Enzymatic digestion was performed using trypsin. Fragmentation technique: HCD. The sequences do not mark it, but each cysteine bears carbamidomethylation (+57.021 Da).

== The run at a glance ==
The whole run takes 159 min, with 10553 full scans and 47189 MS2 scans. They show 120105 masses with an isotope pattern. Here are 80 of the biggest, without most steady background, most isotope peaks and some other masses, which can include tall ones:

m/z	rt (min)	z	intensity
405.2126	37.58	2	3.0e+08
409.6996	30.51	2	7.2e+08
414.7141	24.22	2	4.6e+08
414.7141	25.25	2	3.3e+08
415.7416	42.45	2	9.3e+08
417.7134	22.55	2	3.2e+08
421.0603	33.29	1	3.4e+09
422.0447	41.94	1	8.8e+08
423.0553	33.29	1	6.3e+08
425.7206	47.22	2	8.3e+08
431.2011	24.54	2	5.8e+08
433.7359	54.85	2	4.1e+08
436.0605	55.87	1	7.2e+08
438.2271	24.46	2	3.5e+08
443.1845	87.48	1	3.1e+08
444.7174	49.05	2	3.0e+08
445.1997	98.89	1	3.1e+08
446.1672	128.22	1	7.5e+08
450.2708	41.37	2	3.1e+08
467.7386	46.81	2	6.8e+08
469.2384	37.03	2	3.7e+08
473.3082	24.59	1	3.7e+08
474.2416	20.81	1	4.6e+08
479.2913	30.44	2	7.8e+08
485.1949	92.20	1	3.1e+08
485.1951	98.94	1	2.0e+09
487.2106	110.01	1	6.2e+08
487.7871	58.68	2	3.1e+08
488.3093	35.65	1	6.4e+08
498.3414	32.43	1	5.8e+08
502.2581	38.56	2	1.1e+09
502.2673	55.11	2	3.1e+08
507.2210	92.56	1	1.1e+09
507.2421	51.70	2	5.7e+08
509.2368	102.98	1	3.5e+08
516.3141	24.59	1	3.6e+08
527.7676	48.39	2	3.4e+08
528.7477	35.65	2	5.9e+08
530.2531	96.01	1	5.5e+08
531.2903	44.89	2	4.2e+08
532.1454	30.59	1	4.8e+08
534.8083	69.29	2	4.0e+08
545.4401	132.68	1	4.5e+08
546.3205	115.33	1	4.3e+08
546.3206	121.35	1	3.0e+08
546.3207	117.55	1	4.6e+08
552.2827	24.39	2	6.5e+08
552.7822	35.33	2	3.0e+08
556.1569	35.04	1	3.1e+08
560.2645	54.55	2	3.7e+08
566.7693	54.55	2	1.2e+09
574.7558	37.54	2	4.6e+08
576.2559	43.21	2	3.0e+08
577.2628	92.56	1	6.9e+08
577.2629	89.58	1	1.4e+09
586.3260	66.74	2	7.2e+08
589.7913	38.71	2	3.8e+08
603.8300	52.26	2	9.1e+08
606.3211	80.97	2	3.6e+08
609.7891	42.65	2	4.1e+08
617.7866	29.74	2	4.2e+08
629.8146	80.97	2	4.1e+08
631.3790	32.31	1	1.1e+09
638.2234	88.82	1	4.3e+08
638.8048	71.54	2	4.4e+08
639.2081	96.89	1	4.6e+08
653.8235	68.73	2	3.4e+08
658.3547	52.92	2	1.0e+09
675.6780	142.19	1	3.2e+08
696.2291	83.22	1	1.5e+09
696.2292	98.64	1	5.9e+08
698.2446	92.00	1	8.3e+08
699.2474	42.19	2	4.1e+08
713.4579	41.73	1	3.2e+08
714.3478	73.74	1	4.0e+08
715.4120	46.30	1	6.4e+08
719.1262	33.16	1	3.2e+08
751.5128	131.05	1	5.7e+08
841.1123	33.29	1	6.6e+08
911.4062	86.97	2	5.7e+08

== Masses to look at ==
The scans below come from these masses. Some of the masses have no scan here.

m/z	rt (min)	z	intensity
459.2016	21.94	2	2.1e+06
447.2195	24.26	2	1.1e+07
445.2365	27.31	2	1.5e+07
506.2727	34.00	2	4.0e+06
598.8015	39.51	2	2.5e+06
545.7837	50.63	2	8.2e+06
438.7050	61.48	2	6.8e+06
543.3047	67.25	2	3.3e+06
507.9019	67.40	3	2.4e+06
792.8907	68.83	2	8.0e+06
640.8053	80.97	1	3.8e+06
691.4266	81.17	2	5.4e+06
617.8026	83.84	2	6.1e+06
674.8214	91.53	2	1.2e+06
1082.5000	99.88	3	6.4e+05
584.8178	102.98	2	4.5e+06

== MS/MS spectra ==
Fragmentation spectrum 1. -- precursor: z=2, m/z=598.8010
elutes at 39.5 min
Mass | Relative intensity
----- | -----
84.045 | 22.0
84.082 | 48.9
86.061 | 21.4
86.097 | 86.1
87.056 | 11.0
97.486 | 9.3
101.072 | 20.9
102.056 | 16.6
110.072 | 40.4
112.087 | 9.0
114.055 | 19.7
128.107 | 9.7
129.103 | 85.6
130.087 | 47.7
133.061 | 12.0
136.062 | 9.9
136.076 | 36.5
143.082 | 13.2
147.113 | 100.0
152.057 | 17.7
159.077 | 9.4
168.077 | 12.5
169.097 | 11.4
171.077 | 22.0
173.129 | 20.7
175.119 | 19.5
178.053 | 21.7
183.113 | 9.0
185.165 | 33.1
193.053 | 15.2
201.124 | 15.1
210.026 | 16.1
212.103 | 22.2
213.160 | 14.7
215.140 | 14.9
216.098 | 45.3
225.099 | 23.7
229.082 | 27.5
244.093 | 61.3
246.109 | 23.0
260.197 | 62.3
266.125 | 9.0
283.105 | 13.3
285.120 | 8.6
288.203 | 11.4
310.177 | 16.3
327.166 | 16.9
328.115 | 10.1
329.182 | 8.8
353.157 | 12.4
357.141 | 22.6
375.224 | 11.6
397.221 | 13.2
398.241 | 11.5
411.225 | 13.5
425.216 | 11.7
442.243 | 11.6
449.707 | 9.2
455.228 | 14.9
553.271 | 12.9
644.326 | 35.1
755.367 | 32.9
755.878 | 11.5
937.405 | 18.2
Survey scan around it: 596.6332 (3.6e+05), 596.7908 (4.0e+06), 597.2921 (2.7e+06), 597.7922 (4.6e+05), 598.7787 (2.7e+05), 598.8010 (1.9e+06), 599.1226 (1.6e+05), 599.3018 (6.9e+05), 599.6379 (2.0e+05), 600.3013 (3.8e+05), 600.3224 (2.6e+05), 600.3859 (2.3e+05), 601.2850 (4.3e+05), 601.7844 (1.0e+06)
Shortlist:
1. VTSHQGPDDLK [99%]
Ion assignments:
| m/z | ion |
|---|---|
| 84.045 | immonium Q-NH3 |
| 84.082 | immonium K-NH3 |
| 86.097 | immonium L/I |
| 101.072 | immonium Q |
| 110.072 | immonium H |
| 129.103 | y1-H2O |
| 130.087 | y1-NH3 |
| 147.113 | y1 |
| 173.129 | a2 |
| 183.113 | b2-H2O |
| 201.124 | b2 |
| 260.197 | y2 |
| 328.115 | PDD internal |
| 353.157 | SHQ internal |
| 375.224 | y3 |
| 397.221 | a4 |
| 425.216 | b4 |
| 455.228 | y8^2 |
| 553.271 | b5 |
| 644.326 | y6 |
| 937.405 | b9 |

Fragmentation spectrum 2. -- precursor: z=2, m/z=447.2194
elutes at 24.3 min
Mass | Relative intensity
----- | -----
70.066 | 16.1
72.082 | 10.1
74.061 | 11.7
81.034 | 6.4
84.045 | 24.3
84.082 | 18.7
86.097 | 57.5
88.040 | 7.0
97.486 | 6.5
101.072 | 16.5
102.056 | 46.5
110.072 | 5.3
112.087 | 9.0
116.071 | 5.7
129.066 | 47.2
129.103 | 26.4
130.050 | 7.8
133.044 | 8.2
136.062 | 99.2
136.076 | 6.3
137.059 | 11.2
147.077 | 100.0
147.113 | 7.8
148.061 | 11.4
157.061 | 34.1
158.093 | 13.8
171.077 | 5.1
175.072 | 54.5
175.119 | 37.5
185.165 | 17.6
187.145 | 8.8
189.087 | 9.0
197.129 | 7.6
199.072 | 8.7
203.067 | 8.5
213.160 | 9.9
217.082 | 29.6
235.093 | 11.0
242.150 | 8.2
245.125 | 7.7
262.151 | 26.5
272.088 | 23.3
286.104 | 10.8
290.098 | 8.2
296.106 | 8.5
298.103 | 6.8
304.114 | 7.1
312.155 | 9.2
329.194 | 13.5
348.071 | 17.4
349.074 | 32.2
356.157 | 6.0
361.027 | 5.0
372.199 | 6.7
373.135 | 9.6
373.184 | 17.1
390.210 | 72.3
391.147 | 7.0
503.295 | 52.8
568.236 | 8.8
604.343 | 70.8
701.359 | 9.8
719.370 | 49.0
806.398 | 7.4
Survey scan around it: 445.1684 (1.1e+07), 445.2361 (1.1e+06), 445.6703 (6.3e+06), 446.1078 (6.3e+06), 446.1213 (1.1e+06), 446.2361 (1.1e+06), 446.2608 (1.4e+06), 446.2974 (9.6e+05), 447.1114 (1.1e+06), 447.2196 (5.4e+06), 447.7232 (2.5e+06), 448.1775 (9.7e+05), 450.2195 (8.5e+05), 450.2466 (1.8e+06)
Shortlist:
1. SSDTIQSR [99%]
Ion assignments:
| m/z | ion |
|---|---|
| 74.061 | immonium T |
| 84.045 | immonium Q-NH3 |
| 86.097 | immonium L/I |
| 88.040 | immonium D |
| 101.072 | immonium Q |
| 112.087 | immonium R-NH3 |
| 147.077 | a2 |
| 157.061 | b2-H2O |
| 158.093 | y1-NH3 |
| 175.072 | b2 |
| 175.119 | y1 |
| 189.087 | DT-CO internal |
| 199.072 | DT-H2O internal |
| 203.067 | SD internal |
| 217.082 | DT internal |
| 242.150 | IQ internal |
| 245.125 | y2-NH3 |
| 262.151 | y2 |
| 272.088 | b3-H2O |
| 286.104 | SDT-H2O internal |
| 290.098 | b3 |
| 304.114 | SDT internal |
| 372.199 | y3-H2O |
| 373.135 | b4-H2O |
| 373.184 | y3-NH3 |
| 390.210 | y3 |
| 391.147 | b4 |
| 503.295 | y4 |
| 604.343 | y5 |
| 701.359 | y6-H2O |
| 719.370 | y6 |
| 806.398 | y7 |

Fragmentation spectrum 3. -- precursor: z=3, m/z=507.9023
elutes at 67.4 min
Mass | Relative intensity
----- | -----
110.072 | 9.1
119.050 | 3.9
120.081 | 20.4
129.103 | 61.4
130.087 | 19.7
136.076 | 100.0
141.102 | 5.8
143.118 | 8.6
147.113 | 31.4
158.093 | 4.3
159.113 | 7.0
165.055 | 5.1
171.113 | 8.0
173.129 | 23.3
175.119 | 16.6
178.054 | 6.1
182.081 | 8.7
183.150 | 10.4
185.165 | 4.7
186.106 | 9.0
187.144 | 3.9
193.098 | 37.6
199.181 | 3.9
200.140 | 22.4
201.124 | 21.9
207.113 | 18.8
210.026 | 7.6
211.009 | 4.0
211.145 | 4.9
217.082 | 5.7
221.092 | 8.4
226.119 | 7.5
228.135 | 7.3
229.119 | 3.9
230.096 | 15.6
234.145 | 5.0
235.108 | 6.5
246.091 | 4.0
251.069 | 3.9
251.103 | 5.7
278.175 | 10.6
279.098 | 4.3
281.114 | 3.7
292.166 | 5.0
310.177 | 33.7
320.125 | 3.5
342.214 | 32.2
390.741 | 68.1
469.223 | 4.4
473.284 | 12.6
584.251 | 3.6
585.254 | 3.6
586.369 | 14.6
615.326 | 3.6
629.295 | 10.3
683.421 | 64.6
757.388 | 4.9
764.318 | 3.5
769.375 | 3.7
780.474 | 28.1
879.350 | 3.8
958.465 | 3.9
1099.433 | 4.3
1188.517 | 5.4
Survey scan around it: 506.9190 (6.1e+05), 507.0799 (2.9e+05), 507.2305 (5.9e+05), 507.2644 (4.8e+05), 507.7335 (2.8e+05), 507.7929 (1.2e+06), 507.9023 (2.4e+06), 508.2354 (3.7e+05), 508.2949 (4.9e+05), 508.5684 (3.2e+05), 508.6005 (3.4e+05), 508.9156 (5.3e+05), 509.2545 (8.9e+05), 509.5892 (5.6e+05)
Shortlist:
1. IGYDDSNKGFDYK [99%]
Ion assignments:
| m/z | ion |
|---|---|
| 120.081 | immonium F |
| 129.103 | y1-H2O |
| 130.087 | y1-NH3 |
| 136.076 | immonium Y |
| 143.118 | a2 |
| 147.113 | y1 |
| 171.113 | b2 |
| 292.166 | y2-H2O |
| 310.177 | y2 |
| 320.125 | GFD internal |
| 629.295 | y5 |
| 757.388 | y6 |
| 958.465 | y8 |
| 1188.517 | y10 |

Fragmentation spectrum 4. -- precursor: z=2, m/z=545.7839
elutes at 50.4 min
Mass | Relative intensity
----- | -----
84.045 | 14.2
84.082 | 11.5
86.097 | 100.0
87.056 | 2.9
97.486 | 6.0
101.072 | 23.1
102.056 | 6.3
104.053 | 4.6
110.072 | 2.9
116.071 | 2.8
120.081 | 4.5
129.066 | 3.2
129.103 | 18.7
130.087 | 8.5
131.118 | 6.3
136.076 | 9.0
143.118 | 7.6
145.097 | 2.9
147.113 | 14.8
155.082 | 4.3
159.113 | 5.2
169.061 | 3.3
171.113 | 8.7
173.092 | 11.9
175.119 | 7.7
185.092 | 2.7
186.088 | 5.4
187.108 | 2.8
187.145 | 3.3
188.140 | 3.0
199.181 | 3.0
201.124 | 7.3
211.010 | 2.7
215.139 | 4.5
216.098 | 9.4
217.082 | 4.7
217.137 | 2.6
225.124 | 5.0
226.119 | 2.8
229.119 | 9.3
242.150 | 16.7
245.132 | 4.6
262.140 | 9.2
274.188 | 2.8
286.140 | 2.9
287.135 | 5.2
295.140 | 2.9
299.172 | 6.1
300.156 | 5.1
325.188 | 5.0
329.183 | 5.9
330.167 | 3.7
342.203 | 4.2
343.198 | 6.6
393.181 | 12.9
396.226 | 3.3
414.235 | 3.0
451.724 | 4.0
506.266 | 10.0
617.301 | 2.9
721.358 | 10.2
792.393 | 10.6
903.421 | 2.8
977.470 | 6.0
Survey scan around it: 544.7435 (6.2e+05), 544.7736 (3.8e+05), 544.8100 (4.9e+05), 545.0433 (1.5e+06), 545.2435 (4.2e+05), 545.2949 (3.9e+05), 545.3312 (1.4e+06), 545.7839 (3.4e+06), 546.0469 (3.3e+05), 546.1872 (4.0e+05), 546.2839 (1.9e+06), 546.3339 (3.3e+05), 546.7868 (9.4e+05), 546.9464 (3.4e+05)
Shortlist:
1. LGQASQLMDK [99%]
Ion assignments:
| m/z | ion |
|---|---|
| 84.045 | immonium Q-NH3 |
| 84.082 | immonium K-NH3 |
| 86.097 | immonium L/I |
| 101.072 | immonium Q |
| 104.053 | immonium M |
| 129.103 | y1-H2O |
| 130.087 | y1-NH3 |
| 143.118 | a2 |
| 147.113 | y1 |
| 171.113 | b2 |
| 186.088 | GQ internal |
| 216.098 | SQ internal |
| 217.137 | LM-CO internal |
| 242.150 | QL internal |
| 245.132 | LM internal |
| 262.140 | y2 |
| 287.135 | QAS internal |
| 299.172 | b3 |
| 329.183 | SQL internal |
| 393.181 | y3 |
| 451.724 | y8-H2O^2 |
| 506.266 | y4 |
| 617.301 | y5-NH3 |
| 721.358 | y6 |
| 792.393 | y7 |
| 903.421 | y8-NH3 |
| 977.470 | y9 |

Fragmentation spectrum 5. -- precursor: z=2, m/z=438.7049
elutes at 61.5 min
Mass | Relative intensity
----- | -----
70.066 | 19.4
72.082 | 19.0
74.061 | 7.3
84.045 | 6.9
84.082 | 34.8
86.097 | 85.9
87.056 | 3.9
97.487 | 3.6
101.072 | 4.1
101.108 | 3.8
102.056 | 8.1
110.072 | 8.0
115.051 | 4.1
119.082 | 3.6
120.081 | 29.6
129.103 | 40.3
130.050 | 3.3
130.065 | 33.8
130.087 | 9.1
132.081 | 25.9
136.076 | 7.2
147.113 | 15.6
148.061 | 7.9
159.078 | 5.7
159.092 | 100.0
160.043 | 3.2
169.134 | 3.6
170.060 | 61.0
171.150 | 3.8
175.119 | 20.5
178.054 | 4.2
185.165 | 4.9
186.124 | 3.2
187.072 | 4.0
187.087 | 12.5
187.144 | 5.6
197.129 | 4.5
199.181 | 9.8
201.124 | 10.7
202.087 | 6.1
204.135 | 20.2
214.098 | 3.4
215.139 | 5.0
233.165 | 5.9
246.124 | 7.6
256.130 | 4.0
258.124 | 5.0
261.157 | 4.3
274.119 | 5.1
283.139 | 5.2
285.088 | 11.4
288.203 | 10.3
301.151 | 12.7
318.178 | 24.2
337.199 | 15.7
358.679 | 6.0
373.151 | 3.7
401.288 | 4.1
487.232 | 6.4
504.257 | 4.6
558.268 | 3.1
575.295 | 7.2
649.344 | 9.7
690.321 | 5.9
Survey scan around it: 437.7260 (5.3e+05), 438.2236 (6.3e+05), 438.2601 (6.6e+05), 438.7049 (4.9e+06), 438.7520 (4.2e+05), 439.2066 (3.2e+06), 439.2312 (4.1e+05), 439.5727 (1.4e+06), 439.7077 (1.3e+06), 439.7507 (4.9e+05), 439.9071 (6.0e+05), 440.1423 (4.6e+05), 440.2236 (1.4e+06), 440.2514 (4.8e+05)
Shortlist:
1. WDAWNGK [99%]
Ion assignments:
| m/z | ion |
|---|---|
| 84.082 | immonium K-NH3 |
| 87.056 | immonium N |
| 101.108 | immonium K |
| 129.103 | y1-H2O |
| 130.087 | y1-NH3 |
| 147.113 | y1 |
| 159.092 | immonium W |
| 186.124 | y2-H2O |
| 204.135 | y2 |
| 274.119 | a2 |
| 301.151 | y3-NH3 |
| 318.178 | y3 |
| 373.151 | b3 |
| 487.232 | y4-NH3 |
| 504.257 | y4 |
| 558.268 | y5-NH3 |
| 575.295 | y5 |
| 690.321 | y6 |

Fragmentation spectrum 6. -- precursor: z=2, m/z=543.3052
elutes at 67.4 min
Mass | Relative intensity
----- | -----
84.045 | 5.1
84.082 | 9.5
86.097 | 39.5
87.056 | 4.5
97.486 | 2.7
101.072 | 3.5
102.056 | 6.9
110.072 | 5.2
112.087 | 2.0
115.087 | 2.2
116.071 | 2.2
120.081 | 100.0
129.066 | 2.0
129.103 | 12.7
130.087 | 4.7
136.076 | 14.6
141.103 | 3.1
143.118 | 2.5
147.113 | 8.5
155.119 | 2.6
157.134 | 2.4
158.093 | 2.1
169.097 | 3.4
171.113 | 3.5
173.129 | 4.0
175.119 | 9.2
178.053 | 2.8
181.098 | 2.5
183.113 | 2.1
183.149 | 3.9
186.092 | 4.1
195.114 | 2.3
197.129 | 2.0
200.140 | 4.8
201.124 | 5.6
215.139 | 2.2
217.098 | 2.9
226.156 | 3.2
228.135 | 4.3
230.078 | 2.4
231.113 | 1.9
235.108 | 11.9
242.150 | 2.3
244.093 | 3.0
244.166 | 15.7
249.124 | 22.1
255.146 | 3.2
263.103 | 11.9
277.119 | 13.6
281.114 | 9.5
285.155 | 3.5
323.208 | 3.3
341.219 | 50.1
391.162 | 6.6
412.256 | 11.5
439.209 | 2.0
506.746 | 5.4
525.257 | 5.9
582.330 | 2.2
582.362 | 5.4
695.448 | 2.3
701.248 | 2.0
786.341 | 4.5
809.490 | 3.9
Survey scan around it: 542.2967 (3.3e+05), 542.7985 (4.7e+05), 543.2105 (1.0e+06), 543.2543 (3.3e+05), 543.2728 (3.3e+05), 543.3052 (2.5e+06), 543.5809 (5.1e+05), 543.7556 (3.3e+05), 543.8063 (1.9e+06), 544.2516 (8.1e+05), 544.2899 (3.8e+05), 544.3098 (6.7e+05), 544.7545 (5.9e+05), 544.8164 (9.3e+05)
Shortlist:
1. FENLGIAPPK [99%]
Ion assignments:
| m/z | ion |
|---|---|
| 84.045 | immonium E-H2O |
| 84.082 | immonium K-NH3 |
| 86.097 | immonium L/I |
| 87.056 | immonium N |
| 102.056 | immonium E |
| 120.081 | immonium F |
| 129.103 | y1-H2O |
| 130.087 | y1-NH3 |
| 141.103 | AP-CO internal |
| 143.118 | LG-CO internal |
| 147.113 | y1 |
| 169.097 | AP internal |
| 171.113 | LG internal |
| 195.114 | PP internal |
| 200.140 | NL-CO internal |
| 226.156 | y2-H2O |
| 228.135 | NL internal |
| 242.150 | GIA internal |
| 244.093 | EN internal |
| 244.166 | y2 |
| 249.124 | a2 |
| 277.119 | b2 |
| 285.155 | NLG internal |
| 323.208 | y3-H2O |
| 341.219 | y3 |
| 391.162 | b3 |
| 412.256 | y4 |
| 582.362 | y6 |
| 695.448 | y7 |
| 809.490 | y8 |

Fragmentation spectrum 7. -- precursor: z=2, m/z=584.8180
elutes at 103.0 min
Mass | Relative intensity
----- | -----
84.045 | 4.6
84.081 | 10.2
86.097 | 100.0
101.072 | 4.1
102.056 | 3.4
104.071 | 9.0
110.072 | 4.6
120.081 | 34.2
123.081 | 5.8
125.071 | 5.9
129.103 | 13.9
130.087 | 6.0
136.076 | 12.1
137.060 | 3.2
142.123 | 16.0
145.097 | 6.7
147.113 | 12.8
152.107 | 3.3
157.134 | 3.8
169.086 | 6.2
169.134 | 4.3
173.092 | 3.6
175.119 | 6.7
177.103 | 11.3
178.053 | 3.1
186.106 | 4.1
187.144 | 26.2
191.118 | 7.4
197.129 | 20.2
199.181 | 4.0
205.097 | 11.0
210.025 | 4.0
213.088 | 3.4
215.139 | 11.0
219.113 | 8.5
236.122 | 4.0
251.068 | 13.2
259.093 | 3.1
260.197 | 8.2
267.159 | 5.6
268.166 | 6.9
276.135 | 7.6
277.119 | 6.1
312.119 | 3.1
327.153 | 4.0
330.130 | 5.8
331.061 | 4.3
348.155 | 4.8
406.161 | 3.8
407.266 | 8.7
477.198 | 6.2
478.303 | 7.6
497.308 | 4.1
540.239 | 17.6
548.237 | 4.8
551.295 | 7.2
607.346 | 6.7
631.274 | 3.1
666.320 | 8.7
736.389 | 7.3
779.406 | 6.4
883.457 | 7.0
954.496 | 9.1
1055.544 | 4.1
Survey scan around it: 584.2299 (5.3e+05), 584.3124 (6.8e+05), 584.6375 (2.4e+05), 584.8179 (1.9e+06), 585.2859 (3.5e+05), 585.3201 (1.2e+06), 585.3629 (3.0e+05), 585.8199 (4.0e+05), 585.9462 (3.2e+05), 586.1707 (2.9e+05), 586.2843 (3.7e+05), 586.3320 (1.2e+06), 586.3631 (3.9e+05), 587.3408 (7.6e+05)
Shortlist:
1. ITAFEEAFLK [99%]
Ion assignments:
| m/z | ion |
|---|---|
| 84.045 | immonium E-H2O |
| 84.081 | immonium K-NH3 |
| 86.097 | immonium L/I |
| 102.056 | immonium E |
| 120.081 | immonium F |
| 129.103 | y1-H2O |
| 130.087 | y1-NH3 |
| 145.097 | TA-CO internal |
| 147.113 | y1 |
| 173.092 | TA internal |
| 187.144 | a2 |
| 191.118 | AF-CO internal |
| 197.129 | b2-H2O |
| 215.139 | b2 |
| 219.113 | AF internal |
| 259.093 | EE internal |
| 260.197 | y2 |
| 268.166 | b3-H2O |
| 277.119 | FE internal |
| 312.119 | EEA-H2O internal |
| 330.130 | EEA internal |
| 348.155 | AFE internal |
| 406.161 | FEE internal |
| 407.266 | y3 |
| 477.198 | AFEE internal |
| 478.303 | y4 |
| 607.346 | y5 |
| 736.389 | y6 |
| 883.457 | y7 |
| 954.496 | y8 |
| 1055.544 | y9 |

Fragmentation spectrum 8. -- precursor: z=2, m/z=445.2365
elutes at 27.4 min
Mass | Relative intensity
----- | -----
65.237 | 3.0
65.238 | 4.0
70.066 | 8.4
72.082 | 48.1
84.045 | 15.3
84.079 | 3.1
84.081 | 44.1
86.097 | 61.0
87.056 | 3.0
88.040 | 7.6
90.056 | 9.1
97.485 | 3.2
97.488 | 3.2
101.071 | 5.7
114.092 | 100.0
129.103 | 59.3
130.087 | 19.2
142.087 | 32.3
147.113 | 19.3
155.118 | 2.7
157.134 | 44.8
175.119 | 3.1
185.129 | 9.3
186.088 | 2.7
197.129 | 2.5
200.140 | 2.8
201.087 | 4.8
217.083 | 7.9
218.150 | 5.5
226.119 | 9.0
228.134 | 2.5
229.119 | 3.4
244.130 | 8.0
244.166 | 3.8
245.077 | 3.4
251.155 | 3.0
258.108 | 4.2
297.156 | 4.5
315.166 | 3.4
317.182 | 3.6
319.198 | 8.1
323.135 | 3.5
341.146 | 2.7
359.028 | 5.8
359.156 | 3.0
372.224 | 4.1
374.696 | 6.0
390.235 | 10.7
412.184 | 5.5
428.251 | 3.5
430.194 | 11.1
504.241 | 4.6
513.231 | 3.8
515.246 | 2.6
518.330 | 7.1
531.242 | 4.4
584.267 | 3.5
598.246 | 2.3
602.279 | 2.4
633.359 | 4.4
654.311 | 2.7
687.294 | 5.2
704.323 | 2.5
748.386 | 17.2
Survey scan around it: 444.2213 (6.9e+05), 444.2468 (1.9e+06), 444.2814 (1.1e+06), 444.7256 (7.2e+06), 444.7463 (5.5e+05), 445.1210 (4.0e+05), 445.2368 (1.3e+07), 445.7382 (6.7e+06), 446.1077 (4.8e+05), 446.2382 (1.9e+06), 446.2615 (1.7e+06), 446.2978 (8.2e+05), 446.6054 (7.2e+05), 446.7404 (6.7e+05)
Shortlist:
1. (ac)-VDDKATAK [99%]
Ion assignments:
| m/z | ion |
|---|---|
| 72.082 | immonium V |
| 84.081 | immonium K-NH3 |
| 88.040 | immonium D |
| 114.092 | a1 |
| 129.103 | y1-H2O |
| 130.087 | y1-NH3 |
| 142.087 | b1 |
| 147.113 | y1 |
| 200.140 | y2-H2O |
| 218.150 | y2 |
| 229.119 | a2 |
| 244.130 | DK internal |
| 251.155 | y5-NH3^2 |
| 315.166 | DKA internal |
| 317.182 | y6^2 |
| 319.198 | y3 |
| 359.156 | DDK internal |
| 372.224 | y4-H2O |
| 374.696 | y7^2 |
| 390.235 | y4 |
| 430.194 | DDKA internal |
| 518.330 | y5 |
| 633.359 | y6 |
| 654.311 | b6-H2O |
| 748.386 | y7 |

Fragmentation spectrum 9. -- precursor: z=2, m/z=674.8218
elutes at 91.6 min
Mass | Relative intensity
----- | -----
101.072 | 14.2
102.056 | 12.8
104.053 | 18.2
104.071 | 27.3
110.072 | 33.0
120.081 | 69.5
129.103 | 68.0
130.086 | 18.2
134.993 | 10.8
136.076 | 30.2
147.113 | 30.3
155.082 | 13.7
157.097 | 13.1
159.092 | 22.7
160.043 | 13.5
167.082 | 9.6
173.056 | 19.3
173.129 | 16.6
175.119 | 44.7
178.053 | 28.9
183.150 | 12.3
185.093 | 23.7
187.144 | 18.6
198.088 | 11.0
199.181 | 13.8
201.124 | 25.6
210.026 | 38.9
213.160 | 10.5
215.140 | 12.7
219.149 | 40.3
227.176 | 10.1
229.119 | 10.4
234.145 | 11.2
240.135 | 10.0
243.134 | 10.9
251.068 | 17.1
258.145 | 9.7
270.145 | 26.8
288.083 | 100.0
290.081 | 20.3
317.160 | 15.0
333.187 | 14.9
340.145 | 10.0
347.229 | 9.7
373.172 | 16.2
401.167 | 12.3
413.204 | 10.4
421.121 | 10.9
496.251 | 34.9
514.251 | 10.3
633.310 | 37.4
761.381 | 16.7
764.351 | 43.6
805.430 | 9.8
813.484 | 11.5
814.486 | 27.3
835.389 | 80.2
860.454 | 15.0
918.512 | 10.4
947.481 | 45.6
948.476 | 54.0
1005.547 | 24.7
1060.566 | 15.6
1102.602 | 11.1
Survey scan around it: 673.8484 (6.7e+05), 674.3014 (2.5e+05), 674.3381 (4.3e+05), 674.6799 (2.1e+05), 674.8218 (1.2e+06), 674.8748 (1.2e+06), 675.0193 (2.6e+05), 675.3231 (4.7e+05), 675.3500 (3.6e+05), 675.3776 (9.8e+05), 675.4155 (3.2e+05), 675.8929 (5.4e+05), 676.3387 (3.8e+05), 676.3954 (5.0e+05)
Shortlist:
1. DGDLLAMHYTGR [99%]
Ion assignments:
| m/z | ion |
|---|---|
| 104.053 | immonium M |
| 110.072 | immonium H |
| 136.076 | immonium Y |
| 173.056 | b2 |
| 175.119 | y1 |
| 288.083 | b3 |
| 333.187 | y3 |
| 340.145 | AMH internal |
| 373.172 | a4 |
| 401.167 | b4 |
| 496.251 | y4 |
| 514.251 | b5 |
| 633.310 | y5 |
| 764.351 | y6 |
| 835.389 | y7 |
| 948.476 | y8 |

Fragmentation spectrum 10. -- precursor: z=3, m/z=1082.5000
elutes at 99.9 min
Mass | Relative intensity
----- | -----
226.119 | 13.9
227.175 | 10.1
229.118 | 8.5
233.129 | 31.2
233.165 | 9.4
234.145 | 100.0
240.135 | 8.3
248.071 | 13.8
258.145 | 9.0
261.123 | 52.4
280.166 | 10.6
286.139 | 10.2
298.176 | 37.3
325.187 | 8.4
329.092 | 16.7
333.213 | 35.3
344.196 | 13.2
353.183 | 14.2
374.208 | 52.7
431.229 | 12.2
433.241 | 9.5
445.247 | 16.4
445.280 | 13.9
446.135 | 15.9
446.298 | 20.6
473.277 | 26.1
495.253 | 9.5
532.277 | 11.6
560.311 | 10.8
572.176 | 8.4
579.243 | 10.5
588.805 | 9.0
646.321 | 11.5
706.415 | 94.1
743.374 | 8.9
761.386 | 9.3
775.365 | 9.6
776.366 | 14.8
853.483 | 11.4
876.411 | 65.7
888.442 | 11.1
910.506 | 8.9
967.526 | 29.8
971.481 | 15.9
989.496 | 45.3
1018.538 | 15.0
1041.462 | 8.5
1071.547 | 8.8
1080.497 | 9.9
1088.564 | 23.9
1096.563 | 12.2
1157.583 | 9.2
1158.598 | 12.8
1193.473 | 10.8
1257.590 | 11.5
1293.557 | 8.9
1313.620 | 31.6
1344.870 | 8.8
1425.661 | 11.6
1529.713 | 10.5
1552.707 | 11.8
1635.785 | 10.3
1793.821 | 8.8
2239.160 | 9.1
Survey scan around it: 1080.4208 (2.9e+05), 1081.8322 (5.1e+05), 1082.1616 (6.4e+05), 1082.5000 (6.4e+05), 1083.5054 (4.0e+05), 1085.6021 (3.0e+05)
Shortlist:
1. TPVFSTQDVVSCSEYSQGCEGGFPYLISK picked at isotope +3 [90%]
Ion assignments:
| m/z | ion |
|---|---|
| 234.145 | y2 |
| 280.166 | b3-H2O |
| 298.176 | b3 |
| 344.196 | PVF internal |
| 374.208 | PYL internal |
| 431.229 | PVFS internal |
| 445.247 | b4 |
| 532.277 | b5 |
| 743.374 | b7-H2O |
| 761.386 | b7 |
| 876.411 | b8 |

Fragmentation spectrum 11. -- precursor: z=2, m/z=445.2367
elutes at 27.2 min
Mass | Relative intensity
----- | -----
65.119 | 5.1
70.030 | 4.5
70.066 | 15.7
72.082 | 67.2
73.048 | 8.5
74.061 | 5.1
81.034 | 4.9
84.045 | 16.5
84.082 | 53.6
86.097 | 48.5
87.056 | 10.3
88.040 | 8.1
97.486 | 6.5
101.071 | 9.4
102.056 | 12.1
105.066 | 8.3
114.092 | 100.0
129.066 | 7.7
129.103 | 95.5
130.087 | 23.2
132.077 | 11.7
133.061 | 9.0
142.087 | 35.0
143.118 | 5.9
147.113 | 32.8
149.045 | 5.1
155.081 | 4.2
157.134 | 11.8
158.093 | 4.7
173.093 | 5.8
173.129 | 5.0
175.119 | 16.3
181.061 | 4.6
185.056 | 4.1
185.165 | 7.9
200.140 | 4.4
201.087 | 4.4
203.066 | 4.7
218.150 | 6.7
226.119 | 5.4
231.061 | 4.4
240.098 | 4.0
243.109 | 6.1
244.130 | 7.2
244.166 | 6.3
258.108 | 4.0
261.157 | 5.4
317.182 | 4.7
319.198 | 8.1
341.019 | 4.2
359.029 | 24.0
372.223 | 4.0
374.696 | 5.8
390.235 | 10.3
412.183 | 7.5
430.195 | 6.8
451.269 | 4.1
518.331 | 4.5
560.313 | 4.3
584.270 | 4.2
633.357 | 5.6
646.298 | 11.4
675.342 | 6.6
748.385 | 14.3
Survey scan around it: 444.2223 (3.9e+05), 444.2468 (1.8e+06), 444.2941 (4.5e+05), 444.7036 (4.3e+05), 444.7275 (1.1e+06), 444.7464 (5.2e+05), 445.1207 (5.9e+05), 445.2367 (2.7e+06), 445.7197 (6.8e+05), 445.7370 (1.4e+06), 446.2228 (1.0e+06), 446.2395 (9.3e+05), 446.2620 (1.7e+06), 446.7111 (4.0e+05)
The same precursor as scan 8 and at about the same time. The peaks in common include scan 8's y2, y3, y4, y5, y6, y6^2, y7 and y7^2.
Shortlist:
1. (ac)-VDDKATAK [99%]
Ion assignments:
| m/z | ion |
|---|---|
| 72.082 | immonium V |
| 74.061 | immonium T |
| 84.082 | immonium K-NH3 |
| 88.040 | immonium D |
| 114.092 | a1 |
| 129.103 | y1-H2O |
| 130.087 | y1-NH3 |
| 142.087 | b1 |
| 147.113 | y1 |
| 200.140 | y2-H2O |
| 218.150 | y2 |
| 226.119 | ATA-H2O internal |
| 244.130 | ATA internal |
| 317.182 | y6^2 |
| 319.198 | y3 |
| 372.223 | y4-H2O |
| 374.696 | y7^2 |
| 390.235 | y4 |
| 430.195 | DDKA internal |
| 518.331 | y5 |
| 633.357 | y6 |
| 748.385 | y7 |

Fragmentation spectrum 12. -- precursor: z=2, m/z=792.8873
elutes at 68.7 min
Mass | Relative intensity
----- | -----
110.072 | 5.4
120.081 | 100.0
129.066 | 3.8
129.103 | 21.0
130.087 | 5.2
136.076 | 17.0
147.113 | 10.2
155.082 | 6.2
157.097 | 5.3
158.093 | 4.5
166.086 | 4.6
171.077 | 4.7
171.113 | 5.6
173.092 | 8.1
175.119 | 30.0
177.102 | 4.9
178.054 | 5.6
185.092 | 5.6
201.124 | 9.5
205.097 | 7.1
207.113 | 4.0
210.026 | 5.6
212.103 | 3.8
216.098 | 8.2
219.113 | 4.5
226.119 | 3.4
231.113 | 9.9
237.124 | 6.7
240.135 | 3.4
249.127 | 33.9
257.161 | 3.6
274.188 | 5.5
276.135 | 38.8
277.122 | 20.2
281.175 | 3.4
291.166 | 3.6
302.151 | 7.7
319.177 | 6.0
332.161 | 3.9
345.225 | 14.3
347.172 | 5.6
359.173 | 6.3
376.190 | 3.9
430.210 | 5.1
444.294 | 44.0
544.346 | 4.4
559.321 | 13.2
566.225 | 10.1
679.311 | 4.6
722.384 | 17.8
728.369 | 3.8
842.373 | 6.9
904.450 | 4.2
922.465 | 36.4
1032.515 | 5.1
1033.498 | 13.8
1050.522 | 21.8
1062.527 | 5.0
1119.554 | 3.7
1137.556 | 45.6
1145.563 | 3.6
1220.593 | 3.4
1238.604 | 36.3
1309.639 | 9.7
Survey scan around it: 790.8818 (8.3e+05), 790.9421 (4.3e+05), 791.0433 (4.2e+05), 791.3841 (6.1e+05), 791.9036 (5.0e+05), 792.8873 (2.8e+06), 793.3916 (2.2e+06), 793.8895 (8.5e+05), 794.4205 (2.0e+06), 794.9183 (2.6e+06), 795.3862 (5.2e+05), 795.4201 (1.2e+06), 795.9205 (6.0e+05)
Shortlist:
1. AGFATSQEAYDVAVR [99%]
Ion assignments:
| m/z | ion |
|---|---|
| 120.081 | immonium F |
| 129.066 | b2 |
| 136.076 | immonium Y |
| 155.082 | AT-H2O internal |
| 158.093 | y1-NH3 |
| 171.113 | VA internal |
| 173.092 | AT internal |
| 175.119 | y1 |
| 177.102 | GF-CO internal |
| 205.097 | GF internal |
| 216.098 | SQ internal |
| 219.113 | FA internal |
| 257.161 | y2-NH3 |
| 274.188 | y2 |
| 276.135 | b3 |
| 319.177 | a4 |
| 345.225 | y3 |
| 347.172 | b4 |
| 430.210 | b5-H2O |
| 444.294 | y4 |
| 559.321 | y5 |
| 722.384 | y6 |
| 904.450 | y8-H2O |
| 922.465 | y8 |
| 1032.515 | y9-H2O |
| 1033.498 | y9-NH3 |
| 1050.522 | y9 |
| 1119.554 | y10-H2O |
| 1137.556 | y10 |
| 1220.593 | y11-H2O |
| 1238.604 | y11 |
| 1309.639 | y12 |

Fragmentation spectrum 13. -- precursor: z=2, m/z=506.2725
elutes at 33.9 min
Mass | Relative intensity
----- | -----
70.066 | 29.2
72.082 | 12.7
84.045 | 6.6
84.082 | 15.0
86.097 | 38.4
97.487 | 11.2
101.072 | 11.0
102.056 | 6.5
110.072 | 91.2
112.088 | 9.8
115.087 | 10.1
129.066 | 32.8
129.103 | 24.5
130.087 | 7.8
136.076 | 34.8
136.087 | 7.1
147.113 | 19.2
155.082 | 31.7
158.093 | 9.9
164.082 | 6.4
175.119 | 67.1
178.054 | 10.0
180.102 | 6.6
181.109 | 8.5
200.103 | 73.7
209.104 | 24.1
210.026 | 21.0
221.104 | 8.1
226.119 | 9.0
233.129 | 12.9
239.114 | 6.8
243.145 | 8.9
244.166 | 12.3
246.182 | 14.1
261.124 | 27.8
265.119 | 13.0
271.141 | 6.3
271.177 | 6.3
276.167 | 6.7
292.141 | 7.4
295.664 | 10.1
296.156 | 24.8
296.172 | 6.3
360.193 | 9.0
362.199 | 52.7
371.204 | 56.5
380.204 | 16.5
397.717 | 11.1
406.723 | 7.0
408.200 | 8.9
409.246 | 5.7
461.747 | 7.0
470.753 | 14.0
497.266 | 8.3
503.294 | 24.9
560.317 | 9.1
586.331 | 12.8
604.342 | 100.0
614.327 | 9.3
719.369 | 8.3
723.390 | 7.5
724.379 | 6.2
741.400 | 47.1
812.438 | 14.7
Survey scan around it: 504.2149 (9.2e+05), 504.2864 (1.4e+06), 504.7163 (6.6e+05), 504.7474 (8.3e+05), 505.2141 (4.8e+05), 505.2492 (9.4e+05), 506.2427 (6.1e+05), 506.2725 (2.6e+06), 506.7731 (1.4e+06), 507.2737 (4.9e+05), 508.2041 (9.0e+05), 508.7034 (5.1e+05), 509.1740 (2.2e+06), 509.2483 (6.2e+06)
Shortlist:
1. AGAAHTNTIR [99%]
Ion assignments:
| m/z | ion |
|---|---|
| 86.097 | immonium L/I |
| 101.072 | a2 |
| 110.072 | immonium H |
| 112.088 | immonium R-NH3 |
| 129.066 | b2 |
| 158.093 | y1-NH3 |
| 175.119 | y1 |
| 181.109 | AH-CO internal |
| 200.103 | b3 |
| 209.104 | AH internal |
| 221.104 | HT-H2O internal |
| 239.114 | HT internal |
| 243.145 | a4 |
| 271.141 | b4 |
| 271.177 | y2-NH3 |
| 362.199 | y6-H2O^2 |
| 371.204 | y6^2 |
| 380.204 | a5 |
| 397.717 | y7-H2O^2 |
| 406.723 | y7^2 |
| 408.200 | b5 |
| 461.747 | y9-H2O^2 |
| 470.753 | y9^2 |
| 497.266 | parent-H2O^2 |
| 503.294 | y4 |
| 586.331 | y5-H2O |
| 604.342 | y5 |
| 723.390 | y6-H2O |
| 724.379 | y6-NH3 |
| 741.400 | y6 |
| 812.438 | y7 |

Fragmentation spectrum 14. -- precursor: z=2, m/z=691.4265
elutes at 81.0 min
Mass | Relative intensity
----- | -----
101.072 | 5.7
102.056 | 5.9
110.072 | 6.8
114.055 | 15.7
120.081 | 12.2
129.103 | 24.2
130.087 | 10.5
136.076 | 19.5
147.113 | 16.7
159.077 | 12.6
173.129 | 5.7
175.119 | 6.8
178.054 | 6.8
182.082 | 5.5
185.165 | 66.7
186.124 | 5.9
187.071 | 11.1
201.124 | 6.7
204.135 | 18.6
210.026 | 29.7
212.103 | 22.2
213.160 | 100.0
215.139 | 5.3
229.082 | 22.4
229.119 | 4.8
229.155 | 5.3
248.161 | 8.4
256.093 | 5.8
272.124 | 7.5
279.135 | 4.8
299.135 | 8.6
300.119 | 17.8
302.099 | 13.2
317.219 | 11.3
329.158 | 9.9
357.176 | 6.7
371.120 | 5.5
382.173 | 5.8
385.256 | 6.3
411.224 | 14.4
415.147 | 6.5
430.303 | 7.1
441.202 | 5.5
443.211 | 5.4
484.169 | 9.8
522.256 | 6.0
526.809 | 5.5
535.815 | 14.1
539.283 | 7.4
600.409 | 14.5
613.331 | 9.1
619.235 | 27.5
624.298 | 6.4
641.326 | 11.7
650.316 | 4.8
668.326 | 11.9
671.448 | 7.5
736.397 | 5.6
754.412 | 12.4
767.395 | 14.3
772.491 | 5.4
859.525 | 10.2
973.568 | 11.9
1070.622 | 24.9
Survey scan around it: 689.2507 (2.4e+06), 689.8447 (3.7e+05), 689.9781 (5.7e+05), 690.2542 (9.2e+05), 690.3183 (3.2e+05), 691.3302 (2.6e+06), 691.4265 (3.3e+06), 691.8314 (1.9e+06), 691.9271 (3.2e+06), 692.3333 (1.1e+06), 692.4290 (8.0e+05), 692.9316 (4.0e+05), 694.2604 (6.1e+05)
Shortlist:
1. IVVPNSTAGLIIGK [99%]
Ion assignments:
| m/z | ion |
|---|---|
| 129.103 | y1-H2O |
| 130.087 | y1-NH3 |
| 147.113 | y1 |
| 185.165 | a2 |
| 186.124 | y2-H2O |
| 204.135 | y2 |
| 213.160 | b2 |
| 299.135 | PNS internal |
| 317.219 | y3 |
| 430.303 | y4 |
| 526.809 | y11-H2O^2 |
| 535.815 | y11^2 |
| 600.409 | y6 |
| 671.448 | y7 |
| 772.491 | y8 |
| 859.525 | y9 |
| 973.568 | y10 |
| 1070.622 | y11 |

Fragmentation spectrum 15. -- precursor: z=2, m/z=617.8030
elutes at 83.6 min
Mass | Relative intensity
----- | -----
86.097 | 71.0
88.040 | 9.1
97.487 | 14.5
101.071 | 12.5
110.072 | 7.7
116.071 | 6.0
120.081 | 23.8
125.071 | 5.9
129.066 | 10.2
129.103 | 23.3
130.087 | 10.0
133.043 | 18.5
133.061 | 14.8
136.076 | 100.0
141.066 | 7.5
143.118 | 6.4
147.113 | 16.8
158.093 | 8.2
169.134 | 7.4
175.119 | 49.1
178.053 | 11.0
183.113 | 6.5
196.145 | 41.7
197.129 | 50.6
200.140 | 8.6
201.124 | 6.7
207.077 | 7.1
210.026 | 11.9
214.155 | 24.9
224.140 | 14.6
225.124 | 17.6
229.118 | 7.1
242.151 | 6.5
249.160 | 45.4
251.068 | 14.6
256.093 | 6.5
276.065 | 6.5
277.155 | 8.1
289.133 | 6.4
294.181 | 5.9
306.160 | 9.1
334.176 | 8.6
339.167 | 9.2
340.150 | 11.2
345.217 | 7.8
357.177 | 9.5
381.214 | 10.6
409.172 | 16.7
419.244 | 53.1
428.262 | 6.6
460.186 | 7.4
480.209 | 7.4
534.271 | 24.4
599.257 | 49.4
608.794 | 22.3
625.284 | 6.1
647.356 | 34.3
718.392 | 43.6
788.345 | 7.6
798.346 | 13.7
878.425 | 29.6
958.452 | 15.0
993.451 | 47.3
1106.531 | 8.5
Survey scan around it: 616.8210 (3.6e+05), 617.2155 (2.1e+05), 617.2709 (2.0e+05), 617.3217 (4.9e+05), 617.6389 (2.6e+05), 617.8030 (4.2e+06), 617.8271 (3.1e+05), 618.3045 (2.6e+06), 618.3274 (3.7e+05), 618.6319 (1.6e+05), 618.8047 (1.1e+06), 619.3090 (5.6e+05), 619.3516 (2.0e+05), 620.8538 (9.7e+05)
Shortlist:
1. QLDCALDLMR [99%]
Ion assignments:
| m/z | ion |
|---|---|
| 86.097 | immonium L/I |
| 88.040 | immonium D |
| 101.071 | a1 |
| 133.043 | immonium C(cam) |
| 158.093 | y1-NH3 |
| 175.119 | y1 |
| 201.124 | LD-CO internal |
| 214.155 | a2 |
| 224.140 | b2-H2O |
| 225.124 | b2-NH3 |
| 229.118 | LD internal |
| 242.151 | b2 |
| 276.065 | DC internal |
| 289.133 | y2-NH3 |
| 306.160 | y2 |
| 339.167 | b3-H2O |
| 340.150 | b3-NH3 |
| 357.177 | b3 |
| 419.244 | y3 |
| 460.186 | LDCA internal |
| 534.271 | y4 |
| 608.794 | parent-H2O^2 |
| 647.356 | y5 |
| 718.392 | y6 |
| 798.346 | b7-H2O |
| 878.425 | y7 |
| 993.451 | y8 |
| 1106.531 | y9 |

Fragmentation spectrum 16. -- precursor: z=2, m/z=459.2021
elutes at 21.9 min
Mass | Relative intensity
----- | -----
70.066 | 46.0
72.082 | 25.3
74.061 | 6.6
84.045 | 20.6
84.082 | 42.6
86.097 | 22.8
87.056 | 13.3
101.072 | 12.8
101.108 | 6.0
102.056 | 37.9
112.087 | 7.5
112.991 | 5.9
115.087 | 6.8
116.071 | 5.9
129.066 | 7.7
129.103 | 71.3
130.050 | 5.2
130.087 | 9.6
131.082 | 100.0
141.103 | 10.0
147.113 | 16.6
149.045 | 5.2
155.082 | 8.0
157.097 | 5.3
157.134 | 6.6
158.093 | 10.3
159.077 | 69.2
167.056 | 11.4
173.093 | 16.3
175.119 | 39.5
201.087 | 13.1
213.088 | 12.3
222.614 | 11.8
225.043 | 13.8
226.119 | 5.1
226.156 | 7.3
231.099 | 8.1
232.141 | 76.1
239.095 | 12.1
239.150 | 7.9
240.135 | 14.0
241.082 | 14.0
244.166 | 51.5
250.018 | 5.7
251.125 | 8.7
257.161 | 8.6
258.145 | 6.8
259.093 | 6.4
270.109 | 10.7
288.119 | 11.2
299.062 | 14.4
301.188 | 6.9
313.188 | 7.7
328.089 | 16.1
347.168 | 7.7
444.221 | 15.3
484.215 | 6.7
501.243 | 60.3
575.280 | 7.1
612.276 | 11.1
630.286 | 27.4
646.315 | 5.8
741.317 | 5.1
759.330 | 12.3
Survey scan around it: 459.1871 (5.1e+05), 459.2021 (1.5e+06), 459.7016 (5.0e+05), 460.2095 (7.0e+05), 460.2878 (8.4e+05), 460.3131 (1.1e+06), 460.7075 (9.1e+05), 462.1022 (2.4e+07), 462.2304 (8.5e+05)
Shortlist:
1. ASEEGPDGR [99%]
Ion assignments:
| m/z | ion |
|---|---|
| 70.066 | immonium P |
| 84.045 | immonium E-H2O |
| 102.056 | immonium E |
| 112.087 | immonium R-NH3 |
| 131.082 | a2 |
| 155.082 | GP internal |
| 158.093 | y1-NH3 |
| 159.077 | b2 |
| 175.119 | y1 |
| 213.088 | PD internal |
| 222.614 | y4^2 |
| 231.099 | EE-CO internal |
| 232.141 | y2 |
| 241.082 | EE-H2O internal |
| 251.125 | y5^2 |
| 259.093 | EE internal |
| 270.109 | b3-H2O |
| 288.119 | b3 |
| 347.168 | y3 |
| 444.221 | y4 |
| 484.215 | y5-NH3 |
| 501.243 | y5 |
| 612.276 | y6-H2O |
| 630.286 | y6 |
| 741.317 | y7-H2O |
| 759.330 | y7 |

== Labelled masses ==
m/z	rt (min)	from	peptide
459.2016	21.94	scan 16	ASEEGPDGR
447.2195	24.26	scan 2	SSDTIQSR
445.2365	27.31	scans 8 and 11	(ac)-VDDKATAK
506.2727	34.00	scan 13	AGAAHTNTIR
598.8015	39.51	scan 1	VTSHQGPDDLK
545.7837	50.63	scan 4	LGQASQLMDK
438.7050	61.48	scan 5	WDAWNGK
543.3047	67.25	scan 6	FENLGIAPPK
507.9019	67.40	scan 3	IGYDDSNKGFDYK
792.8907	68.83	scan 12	AGFATSQEAYDVAVR
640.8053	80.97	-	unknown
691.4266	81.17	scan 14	IVVPNSTAGLIIGK
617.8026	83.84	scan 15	QLDCALDLMR
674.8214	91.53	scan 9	DGDLLAMHYTGR
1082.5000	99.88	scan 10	TPVFSTQDVVSCSEYSQGCEGGFPYLISK picked at isotope +3
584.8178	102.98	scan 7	ITAFEEAFLK